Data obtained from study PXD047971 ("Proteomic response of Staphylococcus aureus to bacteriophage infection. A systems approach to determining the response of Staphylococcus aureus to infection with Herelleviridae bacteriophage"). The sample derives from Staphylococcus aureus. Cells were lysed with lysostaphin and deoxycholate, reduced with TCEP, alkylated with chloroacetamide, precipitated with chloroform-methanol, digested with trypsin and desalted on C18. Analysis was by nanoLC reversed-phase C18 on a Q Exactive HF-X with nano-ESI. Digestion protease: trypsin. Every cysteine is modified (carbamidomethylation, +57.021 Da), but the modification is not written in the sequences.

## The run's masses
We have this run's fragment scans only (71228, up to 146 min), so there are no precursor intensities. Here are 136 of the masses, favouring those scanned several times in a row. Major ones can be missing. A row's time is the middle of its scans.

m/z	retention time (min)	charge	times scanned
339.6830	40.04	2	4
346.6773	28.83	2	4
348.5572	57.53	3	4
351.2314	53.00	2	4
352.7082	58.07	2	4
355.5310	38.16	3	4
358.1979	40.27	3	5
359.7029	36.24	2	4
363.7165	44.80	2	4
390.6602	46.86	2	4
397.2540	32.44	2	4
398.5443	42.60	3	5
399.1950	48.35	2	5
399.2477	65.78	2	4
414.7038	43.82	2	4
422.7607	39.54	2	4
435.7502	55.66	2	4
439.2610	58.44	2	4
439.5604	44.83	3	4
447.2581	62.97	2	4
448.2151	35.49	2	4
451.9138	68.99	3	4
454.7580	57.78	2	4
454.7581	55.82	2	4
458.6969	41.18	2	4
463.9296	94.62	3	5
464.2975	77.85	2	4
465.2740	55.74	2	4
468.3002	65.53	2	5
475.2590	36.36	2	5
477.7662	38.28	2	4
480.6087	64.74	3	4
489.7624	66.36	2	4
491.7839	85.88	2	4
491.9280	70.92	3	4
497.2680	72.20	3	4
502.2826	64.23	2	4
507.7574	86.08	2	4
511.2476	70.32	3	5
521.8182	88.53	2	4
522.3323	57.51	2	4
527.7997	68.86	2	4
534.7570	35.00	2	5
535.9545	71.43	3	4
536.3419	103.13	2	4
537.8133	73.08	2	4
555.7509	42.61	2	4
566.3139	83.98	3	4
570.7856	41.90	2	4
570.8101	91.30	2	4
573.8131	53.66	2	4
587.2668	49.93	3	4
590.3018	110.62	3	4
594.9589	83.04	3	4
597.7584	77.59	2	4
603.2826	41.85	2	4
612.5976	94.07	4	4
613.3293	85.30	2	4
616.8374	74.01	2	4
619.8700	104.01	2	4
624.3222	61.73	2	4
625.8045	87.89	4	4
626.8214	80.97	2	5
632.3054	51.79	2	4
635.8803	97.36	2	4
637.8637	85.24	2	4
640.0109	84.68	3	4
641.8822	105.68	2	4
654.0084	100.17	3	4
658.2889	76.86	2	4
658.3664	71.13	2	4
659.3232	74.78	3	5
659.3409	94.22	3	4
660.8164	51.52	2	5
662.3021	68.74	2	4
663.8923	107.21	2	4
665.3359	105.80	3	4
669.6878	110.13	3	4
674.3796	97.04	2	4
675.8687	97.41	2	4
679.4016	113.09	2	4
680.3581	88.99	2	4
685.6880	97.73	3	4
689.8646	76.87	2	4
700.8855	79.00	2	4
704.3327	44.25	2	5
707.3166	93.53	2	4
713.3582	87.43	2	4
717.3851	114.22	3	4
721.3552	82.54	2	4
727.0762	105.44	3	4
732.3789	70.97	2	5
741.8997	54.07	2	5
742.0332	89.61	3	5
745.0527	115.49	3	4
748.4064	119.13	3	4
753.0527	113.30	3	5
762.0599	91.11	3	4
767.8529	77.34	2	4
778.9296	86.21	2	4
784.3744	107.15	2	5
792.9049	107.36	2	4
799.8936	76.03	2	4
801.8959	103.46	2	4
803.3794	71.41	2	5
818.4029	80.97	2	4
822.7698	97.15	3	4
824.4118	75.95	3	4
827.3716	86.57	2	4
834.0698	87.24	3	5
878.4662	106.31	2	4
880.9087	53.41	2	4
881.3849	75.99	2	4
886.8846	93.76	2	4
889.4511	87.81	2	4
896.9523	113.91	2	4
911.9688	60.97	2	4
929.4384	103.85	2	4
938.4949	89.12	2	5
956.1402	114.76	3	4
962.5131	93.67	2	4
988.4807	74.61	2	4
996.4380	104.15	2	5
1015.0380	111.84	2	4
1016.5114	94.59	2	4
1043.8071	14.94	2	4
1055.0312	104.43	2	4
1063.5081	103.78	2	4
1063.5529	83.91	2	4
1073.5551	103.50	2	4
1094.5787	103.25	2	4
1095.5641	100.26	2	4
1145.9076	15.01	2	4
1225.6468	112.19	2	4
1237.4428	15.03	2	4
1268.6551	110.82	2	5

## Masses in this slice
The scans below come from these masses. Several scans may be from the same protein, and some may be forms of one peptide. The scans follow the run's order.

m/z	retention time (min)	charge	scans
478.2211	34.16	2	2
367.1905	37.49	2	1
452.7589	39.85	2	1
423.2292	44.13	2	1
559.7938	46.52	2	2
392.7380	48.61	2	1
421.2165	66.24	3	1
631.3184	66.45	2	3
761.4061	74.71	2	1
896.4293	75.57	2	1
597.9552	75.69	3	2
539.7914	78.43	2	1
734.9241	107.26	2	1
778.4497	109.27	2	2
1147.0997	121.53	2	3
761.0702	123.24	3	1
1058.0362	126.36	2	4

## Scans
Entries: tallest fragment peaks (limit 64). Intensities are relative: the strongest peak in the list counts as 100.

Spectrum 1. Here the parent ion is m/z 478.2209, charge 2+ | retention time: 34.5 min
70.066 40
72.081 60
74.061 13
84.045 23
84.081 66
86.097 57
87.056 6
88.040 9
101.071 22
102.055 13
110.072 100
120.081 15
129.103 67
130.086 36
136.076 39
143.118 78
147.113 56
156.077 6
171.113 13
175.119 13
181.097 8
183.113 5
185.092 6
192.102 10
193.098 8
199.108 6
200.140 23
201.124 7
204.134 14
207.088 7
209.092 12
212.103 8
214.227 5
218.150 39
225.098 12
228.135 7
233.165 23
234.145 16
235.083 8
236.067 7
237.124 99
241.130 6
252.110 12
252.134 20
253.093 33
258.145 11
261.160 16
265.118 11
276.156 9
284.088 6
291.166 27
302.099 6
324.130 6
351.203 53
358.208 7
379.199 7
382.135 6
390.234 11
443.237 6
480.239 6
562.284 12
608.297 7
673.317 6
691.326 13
Peptide matches:
1. TYEGDVSGK: 99%
Fragment assignments:
237.124 → a2
129.103 → y1-H2O
84.081 → imm K-NH3
72.081 → imm V
147.113 → y1
136.076 → imm Y
130.086 → y1-NH3
291.166 → y3
84.045 → imm E-H2O
204.134 → y2
102.055 → imm E
74.061 → a1
691.326 → y7
562.284 → y6
390.234 → y4
265.118 → b2
88.040 → imm D
284.088 → internal-EGD-H2O
302.099 → internal-EGD
673.317 → y7-H2O

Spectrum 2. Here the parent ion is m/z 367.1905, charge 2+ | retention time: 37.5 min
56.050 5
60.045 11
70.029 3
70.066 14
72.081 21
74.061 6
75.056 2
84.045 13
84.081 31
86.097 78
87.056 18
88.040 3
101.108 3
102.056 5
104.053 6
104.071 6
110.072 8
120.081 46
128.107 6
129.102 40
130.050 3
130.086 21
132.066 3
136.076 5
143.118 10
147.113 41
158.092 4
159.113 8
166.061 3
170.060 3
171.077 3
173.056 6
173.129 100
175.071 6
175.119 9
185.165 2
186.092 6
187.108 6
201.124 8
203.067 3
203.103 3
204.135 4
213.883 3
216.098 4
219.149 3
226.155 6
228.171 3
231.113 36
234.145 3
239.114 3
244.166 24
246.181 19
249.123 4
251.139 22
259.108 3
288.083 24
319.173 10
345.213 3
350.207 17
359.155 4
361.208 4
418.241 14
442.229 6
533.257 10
Peptide matches:
1. SLGDDVK: 90%
Fragment assignments:
173.129 → a2
86.097 → imm L/I
147.113 → y1
129.102 → y1-H2O
84.081 → imm K-NH3
288.083 → internal-GDD
72.081 → imm V
130.086 → y1-NH3
246.181 → y2
60.045 → a1
533.257 → y5
201.124 → b2
361.208 → y3
88.040 → imm D
101.108 → imm K
228.171 → y2-H2O

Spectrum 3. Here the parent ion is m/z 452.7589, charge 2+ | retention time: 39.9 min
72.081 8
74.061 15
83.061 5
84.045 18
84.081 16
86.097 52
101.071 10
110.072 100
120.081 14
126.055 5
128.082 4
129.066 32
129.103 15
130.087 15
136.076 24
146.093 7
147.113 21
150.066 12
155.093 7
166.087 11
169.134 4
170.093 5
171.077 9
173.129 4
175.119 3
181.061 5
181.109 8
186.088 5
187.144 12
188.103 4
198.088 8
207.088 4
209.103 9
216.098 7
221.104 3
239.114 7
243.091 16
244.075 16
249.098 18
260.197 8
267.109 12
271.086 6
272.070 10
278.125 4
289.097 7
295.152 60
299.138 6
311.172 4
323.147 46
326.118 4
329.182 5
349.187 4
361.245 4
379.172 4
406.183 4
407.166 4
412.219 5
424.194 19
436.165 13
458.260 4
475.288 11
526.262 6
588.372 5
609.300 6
Peptide matches:
1. QSTINTIK: 99%
Fragment assignments:
86.097 → imm L/I
147.113 → y1
84.045 → imm Q-NH3
84.081 → imm K-NH3
74.061 → imm T
129.103 → y1-H2O
130.087 → y1-NH3
475.288 → y4
101.071 → a1
260.197 → y2
198.088 → b2-H2O
216.098 → b2
299.138 → b3-H2O
526.262 → b5-H2O
588.372 → y5
329.182 → internal-TIN
412.219 → b4-H2O
458.260 → y4-NH3
361.245 → y3
188.103 → a2
311.172 → internal-TIN-H2O

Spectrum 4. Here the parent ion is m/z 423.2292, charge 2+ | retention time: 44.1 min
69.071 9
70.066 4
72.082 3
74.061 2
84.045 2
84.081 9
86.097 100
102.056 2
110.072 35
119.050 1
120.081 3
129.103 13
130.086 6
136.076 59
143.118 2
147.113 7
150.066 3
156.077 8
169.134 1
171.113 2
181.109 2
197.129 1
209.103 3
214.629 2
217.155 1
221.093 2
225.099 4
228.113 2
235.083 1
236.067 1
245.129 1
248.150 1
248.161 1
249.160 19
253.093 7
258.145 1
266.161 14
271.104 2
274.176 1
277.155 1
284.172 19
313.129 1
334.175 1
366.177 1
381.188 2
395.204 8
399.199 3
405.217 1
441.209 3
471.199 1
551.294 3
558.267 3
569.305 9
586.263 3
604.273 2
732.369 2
Peptide matches:
1. IYGLDHK: 99%
Fragment assignments:
86.097 → imm L/I
136.076 → imm Y
110.072 → imm H
284.172 → y2
249.160 → a2
266.161 → y2-H2O
129.103 → y1-H2O
84.081 → imm K-NH3
569.305 → y5
253.093 → internal-DH
147.113 → y1
130.086 → y1-NH3
225.099 → internal-DH-CO
399.199 → y3
551.294 → y5-H2O
732.369 → y6
381.188 → y3-H2O
221.093 → internal-YG
143.118 → internal-GL-CO
171.113 → internal-GL
277.155 → b2
334.175 → b3
366.177 → internal-LDH

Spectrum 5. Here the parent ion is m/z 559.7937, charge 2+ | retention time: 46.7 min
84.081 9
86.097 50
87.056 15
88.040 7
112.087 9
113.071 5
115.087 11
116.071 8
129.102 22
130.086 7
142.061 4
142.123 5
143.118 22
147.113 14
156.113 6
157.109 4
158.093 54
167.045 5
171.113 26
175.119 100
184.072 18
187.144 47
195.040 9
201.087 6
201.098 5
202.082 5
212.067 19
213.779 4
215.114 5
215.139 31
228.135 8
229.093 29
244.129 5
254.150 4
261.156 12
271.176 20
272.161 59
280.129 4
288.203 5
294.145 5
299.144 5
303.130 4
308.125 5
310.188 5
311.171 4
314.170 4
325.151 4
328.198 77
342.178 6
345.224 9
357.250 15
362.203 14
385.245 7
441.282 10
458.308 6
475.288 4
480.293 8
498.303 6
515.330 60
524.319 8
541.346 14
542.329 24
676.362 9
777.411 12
Peptide matches:
1. NNLTSNLTNK: 99%
Fragment assignments:
86.097 → imm L/I
229.093 → b2
129.102 → y1-H2O
212.067 → b2-NH3
87.056 → a1
147.113 → y1
362.203 → y3
261.156 → y2
777.411 → y7
84.081 → imm K-NH3
676.362 → y6
130.086 → y1-NH3
342.178 → b3
201.098 → a2
244.129 → y2-NH3
325.151 → b3-NH3
475.288 → y4
303.130 → internal-TSN

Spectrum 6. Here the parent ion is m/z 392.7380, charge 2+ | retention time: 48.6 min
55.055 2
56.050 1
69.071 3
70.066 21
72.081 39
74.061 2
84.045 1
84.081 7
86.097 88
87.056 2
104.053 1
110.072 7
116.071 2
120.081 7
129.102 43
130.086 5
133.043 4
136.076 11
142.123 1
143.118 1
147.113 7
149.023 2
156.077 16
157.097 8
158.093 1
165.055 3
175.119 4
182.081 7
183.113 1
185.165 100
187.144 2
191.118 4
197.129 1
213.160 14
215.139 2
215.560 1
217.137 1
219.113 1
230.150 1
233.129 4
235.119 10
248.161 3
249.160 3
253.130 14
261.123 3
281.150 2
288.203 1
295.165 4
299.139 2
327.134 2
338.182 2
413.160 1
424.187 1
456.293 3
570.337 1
Peptide matches:
1. ITNPIAR: 90%
Fragment assignments:
86.097 → imm L/I
70.066 → imm P
175.119 → y1
456.293 → y4
74.061 → imm T
187.144 → a2
215.139 → b2
87.056 → imm N
197.129 → b2-H2O
570.337 → y5
158.093 → y1-NH3

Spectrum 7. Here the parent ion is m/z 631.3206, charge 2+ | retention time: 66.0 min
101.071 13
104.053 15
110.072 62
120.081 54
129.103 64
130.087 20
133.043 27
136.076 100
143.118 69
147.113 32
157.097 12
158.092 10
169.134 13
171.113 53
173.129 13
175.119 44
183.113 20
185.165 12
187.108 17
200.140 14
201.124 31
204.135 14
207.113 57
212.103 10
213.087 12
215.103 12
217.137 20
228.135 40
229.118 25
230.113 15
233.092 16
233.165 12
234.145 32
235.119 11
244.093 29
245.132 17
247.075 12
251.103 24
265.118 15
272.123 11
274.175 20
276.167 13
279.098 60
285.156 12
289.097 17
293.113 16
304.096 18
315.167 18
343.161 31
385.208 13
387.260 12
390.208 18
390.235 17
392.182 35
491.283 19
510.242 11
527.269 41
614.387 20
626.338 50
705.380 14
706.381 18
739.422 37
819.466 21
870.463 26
Peptide matches:
1. YDLMLVHTNR: 99%
Fragment assignments:
136.076 → imm Y
110.072 → imm H
279.098 → b2
626.338 → y5
175.119 → y1
527.269 → y4
739.422 → y6
392.182 → b3
870.463 → y7
251.103 → a2
390.208 → y3
104.053 → imm M
510.242 → y4-NH3
158.092 → y1-NH3

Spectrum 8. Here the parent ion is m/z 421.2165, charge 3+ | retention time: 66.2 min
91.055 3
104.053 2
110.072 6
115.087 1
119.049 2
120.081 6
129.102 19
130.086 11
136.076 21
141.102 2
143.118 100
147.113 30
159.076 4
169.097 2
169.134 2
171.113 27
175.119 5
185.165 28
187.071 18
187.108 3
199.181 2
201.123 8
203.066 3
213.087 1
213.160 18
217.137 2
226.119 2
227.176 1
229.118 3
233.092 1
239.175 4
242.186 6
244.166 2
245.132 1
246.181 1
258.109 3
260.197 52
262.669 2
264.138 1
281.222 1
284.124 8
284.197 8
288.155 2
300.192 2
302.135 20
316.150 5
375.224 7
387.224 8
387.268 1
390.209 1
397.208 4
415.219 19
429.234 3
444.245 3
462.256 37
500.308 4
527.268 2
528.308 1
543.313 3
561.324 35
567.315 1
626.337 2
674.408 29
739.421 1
The same neutral mass as scan 7, at another charge and at about the same time. The peaks in common include scan 7's y1, y3, y4, y5 and y6.
Peptide matches:
1. YDLMLVHTNR: 90%
Fragment assignments:
136.076 → imm Y
110.072 → imm H
175.119 → y1
527.268 → y4
626.337 → y5
104.053 → imm M
739.421 → y6
264.138 → y4²⁺
390.209 → y3

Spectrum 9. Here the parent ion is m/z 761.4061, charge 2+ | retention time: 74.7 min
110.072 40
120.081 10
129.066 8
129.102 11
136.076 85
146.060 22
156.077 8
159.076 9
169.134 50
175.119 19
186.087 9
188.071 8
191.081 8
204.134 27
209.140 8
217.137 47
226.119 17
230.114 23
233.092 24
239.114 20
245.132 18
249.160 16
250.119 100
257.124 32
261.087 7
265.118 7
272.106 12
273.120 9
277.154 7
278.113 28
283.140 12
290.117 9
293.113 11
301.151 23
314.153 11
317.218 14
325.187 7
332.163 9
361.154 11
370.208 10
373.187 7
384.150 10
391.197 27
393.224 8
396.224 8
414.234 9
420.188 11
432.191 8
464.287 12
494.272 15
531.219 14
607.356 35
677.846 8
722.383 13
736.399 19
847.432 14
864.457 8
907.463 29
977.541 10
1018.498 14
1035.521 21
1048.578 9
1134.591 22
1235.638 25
Peptide matches:
1. IMSAAAIQGSQFIGK: 99%
Fragment assignments:
217.137 → a2
204.134 → y2
736.399 → y7
245.132 → b2
847.432 → y8-NH3
317.218 → y3
464.287 → y4
129.102 → y1-H2O
314.153 → b3-H2O
977.541 → y9
120.081 → imm F
332.163 → b3
1048.578 → y10
864.457 → y8

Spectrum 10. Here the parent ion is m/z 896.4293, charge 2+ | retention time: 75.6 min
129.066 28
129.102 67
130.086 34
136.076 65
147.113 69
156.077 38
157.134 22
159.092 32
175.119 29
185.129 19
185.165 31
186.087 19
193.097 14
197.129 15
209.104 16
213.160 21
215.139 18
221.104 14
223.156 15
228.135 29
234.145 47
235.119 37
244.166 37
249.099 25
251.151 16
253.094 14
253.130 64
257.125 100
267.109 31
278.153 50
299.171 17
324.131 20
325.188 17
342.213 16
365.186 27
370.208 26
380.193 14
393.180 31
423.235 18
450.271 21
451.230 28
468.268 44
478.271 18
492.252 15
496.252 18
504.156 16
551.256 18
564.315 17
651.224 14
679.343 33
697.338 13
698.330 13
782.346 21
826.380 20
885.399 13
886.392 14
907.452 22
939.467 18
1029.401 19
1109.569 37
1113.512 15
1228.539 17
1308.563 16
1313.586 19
Peptide matches:
1. AIEHLDIDYTEVDMK: 99%
Fragment assignments:
147.113 → y1
129.102 → y1-H2O
136.076 → imm Y
278.153 → y2
130.086 → y1-NH3
679.343 → b6
393.180 → y3
451.230 → b4
157.134 → a2
907.452 → b8
185.129 → b2
423.235 → a4
564.315 → b5
1228.539 → y10
1113.512 → y9
492.252 → y4
380.193 → internal-IEH
885.399 → y7

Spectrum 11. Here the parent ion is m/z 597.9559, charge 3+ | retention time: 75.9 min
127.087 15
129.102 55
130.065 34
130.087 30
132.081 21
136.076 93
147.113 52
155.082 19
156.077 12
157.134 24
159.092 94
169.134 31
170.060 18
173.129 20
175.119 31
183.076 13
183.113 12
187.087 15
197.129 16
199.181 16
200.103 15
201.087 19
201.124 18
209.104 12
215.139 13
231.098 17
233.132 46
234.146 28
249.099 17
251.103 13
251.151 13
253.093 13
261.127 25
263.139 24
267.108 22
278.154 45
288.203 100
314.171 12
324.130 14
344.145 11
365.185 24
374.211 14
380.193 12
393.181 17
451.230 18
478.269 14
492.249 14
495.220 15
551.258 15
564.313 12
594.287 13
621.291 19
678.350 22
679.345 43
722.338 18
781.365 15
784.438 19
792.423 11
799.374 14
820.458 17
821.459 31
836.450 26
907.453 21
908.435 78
The same neutral mass as scan 10, in a different charge state and at about the same time. Shared peaks include scan 10's b4, b5, b6, b8, y1, y2, y3 and y4.
Peptide matches:
1. AIEHLDIDYTEVDMK: 99%
Fragment assignments:
136.076 → imm Y
129.102 → y1-H2O
147.113 → y1
278.154 → y2
679.345 → b6
130.087 → y1-NH3
261.127 → y2-NH3
157.134 → a2
907.453 → b8
621.291 → y5
722.338 → y6
451.230 → b4
393.181 → y3
495.220 → internal-EHLD
492.249 → y4
564.313 → b5
380.193 → internal-IEH
314.171 → b3
792.423 → b7
344.145 → internal-DID

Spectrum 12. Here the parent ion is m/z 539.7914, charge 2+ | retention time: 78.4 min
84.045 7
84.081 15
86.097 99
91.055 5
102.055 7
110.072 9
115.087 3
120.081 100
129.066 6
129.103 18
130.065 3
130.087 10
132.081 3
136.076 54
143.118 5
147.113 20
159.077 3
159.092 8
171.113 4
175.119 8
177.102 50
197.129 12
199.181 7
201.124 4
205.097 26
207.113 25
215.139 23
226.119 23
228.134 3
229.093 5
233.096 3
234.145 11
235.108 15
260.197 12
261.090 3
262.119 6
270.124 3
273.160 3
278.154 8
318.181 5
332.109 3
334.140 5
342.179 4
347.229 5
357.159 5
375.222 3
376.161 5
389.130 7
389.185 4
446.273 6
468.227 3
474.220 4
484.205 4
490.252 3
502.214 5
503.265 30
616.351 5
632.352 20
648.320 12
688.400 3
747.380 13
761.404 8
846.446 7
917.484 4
Peptide matches:
1. FGIIGTDDLK: 99%
Fragment assignments:
120.081 → imm F
86.097 → imm L/I
177.102 → a2
205.097 → b2
147.113 → y1
129.103 → y1-H2O
84.081 → imm K-NH3
648.320 → y6
260.197 → y2
130.087 → y1-NH3
761.404 → y7
389.130 → internal-GTDD
318.181 → b3
143.118 → internal-GI-CO
171.113 → internal-GI
375.222 → y3
332.109 → internal-TDD
159.077 → internal-GT
490.252 → y4

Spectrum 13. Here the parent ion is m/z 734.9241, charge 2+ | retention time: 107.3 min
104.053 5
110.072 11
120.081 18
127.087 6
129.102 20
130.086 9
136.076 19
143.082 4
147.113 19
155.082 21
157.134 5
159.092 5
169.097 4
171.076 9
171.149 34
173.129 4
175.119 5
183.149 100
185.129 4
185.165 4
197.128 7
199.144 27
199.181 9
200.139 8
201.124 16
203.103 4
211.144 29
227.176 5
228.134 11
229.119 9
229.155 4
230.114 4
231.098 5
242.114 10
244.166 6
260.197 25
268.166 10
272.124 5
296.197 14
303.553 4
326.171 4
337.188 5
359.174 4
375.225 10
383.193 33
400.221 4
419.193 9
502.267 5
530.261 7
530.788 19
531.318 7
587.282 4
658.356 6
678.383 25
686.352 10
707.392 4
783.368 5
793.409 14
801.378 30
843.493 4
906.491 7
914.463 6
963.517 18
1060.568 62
Peptide matches:
1. VVPIPGLDFGVDLK: 99%
Fragment assignments:
1060.568 → y10
171.149 → a2
383.193 → internal-PGLD
199.144 → b2
260.197 → y2
678.383 → y6
129.102 → y1-H2O
147.113 → y1
530.788 → y10²⁺
120.081 → imm F
963.517 → y9
793.409 → y7
296.197 → b3
268.166 → internal-IPG
375.225 → y3
419.193 → internal-DFGV
130.086 → y1-NH3
906.491 → y8
531.318 → y5
530.261 → internal-PGLDF
272.124 → internal-GVD
587.282 → internal-PGLDFG

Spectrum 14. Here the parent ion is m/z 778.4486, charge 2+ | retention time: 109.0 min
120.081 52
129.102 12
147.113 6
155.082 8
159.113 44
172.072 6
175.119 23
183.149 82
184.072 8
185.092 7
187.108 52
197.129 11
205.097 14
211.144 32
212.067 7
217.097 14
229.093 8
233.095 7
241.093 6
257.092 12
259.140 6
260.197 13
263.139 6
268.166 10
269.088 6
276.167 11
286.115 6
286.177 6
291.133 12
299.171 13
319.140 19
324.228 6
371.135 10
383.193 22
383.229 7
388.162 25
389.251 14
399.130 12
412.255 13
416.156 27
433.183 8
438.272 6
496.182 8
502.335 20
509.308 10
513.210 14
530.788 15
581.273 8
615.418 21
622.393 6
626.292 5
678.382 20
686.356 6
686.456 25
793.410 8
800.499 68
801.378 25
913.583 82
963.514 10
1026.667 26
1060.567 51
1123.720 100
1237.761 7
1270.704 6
Compared with scan 13, the neutral mass is about 87.05 Da heavier. Shared peaks include scan 13's y1, y2, y6, y7, y9, y10 and y10²⁺.
Peptide matches:
1. SVVPIPGLDFGVDLK: 90%
Fragment assignments:
120.081 → imm F
187.108 → b2
1060.567 → y10
159.113 → a2
383.193 → internal-PGLD
678.382 → y6
530.788 → y10²⁺
260.197 → y2
129.102 → y1-H2O
963.514 → y9
268.166 → b3-H2O
793.410 → y7
383.229 → b4
1270.704 → y12
147.113 → y1
286.177 → b3

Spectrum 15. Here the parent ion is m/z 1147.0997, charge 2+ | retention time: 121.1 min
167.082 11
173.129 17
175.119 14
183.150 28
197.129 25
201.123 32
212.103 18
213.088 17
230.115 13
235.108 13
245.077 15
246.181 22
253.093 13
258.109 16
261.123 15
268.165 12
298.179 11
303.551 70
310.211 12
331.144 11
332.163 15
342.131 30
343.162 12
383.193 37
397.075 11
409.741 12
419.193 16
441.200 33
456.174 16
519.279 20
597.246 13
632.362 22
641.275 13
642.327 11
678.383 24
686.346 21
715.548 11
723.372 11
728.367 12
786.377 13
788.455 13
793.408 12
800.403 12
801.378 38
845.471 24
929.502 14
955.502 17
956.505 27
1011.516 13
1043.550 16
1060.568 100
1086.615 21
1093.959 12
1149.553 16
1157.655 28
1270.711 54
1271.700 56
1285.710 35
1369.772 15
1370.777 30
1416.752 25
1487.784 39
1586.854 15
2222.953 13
Relative to scan 14, the neutral mass is about 737.30 Da heavier. Shared peaks include scan 14's y6, y7, y10 and y12.
Peptide matches:
1. SLMSSTMSVVPIPGLDFGVDLK: 90%
Fragment assignments:
1060.568 → y10
1270.711 → y12
383.193 → internal-PGLD
201.123 → b2
678.383 → y6
173.129 → a2
419.193 → b4
1043.550 → y10-NH3
332.163 → b3
1369.772 → y13
268.165 → internal-IPG
793.408 → y7
310.211 → internal-VPI

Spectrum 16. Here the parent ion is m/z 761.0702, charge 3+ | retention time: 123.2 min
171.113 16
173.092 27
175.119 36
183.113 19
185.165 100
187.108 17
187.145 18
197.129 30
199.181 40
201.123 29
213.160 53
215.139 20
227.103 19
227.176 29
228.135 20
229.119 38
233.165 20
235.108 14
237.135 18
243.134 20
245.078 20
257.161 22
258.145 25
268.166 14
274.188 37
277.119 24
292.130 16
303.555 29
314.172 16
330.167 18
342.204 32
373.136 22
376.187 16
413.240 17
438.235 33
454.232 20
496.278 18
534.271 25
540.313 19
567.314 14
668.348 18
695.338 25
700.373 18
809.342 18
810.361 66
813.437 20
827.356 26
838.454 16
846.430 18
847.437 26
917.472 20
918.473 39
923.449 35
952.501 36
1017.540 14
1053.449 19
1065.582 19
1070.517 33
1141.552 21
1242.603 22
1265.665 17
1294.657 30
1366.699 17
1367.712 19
Peptide matches:
1. VIEAATLDLLTAFLDEQYQK: 99%
Fragment assignments:
185.165 → a2
810.361 → y6
213.160 → b2
923.449 → y7
1070.517 → y8
438.235 → y3
342.204 → b3
258.145 → y2-NH3
695.338 → y5
1242.603 → y10
373.136 → internal-DEQ
257.161 → y2-H2O
1141.552 → y9
813.437 → b8
330.167 → internal-TLD
413.240 → b4
376.187 → internal-FLD
314.172 → internal-IEA
567.314 → b6-H2O

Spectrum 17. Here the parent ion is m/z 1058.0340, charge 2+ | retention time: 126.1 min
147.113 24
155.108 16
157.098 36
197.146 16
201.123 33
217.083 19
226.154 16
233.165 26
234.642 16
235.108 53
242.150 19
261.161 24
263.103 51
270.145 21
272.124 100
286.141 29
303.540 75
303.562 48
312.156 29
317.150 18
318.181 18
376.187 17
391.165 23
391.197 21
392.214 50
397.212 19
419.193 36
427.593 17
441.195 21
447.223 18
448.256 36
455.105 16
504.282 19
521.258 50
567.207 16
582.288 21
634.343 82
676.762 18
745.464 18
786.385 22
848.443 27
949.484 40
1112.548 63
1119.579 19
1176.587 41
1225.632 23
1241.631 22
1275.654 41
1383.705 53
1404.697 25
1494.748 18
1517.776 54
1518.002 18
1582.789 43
Peptide matches: unknown

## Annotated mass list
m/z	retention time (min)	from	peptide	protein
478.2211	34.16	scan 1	TYEGDVSGK	DUF1307 domain-containing protein (A0AB73JH44)
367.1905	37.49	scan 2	SLGDDVK	DUF697 domain-containing protein (A0A0E8G771)
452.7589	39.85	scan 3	QSTINTIK	DUF1307 domain-containing protein (A0AB73JH44)
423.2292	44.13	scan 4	IYGLDHK	DUF697 domain-containing protein (A0A0E8G771)
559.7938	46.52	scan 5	NNLTSNLTNK	DUF697 domain-containing protein (A0A0E8G771)
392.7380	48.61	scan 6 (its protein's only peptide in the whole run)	ITNPIAR	lrgB (rests on one peptide)
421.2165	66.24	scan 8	YDLMLVHTNR	DUF3055 domain-containing protein (A0A0U1MI99)
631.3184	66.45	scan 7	YDLMLVHTNR	DUF3055 domain-containing protein (A0A0U1MI99)
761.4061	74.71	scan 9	IMSAAAIQGSQFIGK	DUF697 domain-containing protein (A0A0E8G771)
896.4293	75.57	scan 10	AIEHLDIDYTEVDMK	DUF1307 domain-containing protein (A0AB73JH44)
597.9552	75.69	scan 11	AIEHLDIDYTEVDMK	DUF1307 domain-containing protein (A0AB73JH44)
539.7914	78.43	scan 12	FGIIGTDDLK	DUF3055 domain-containing protein (A0A0U1MI99)
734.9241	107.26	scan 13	VVPIPGLDFGVDLK	DUF697 domain-containing protein (A0A0E8G771)
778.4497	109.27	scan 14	SVVPIPGLDFGVDLK	DUF697 domain-containing protein (A0A0E8G771)
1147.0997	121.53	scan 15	SLMSSTMSVVPIPGLDFGVDLK	DUF697 domain-containing protein (A0A0E8G771)
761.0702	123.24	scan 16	VIEAATLDLLTAFLDEQYQK	essB
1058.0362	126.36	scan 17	not assigned	-

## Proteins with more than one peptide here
- Scans 1, 3, 10 and 11: 3 peptides of DUF1307 domain-containing protein (GAY54_09015, A0AB73JH44). These scans cover residues 28-36, 52-59 and 98-112 of its 151 residues.
- Scans 2, 4, 5, 9, 13, 14 and 15: 7 peptides of DUF697 domain-containing protein (ACR79_04125, A0A0E8G771). These scans cover residues 5-14, 53-74, 86-92, 96-102 and 105-119 of its 180 residues.
- Scans 7, 8 and 12: 2 peptides of DUF3055 domain-containing protein (BN1321_190049, A0A0U1MI99). These scans cover residues 27-36 and 51-60 of its 88 residues.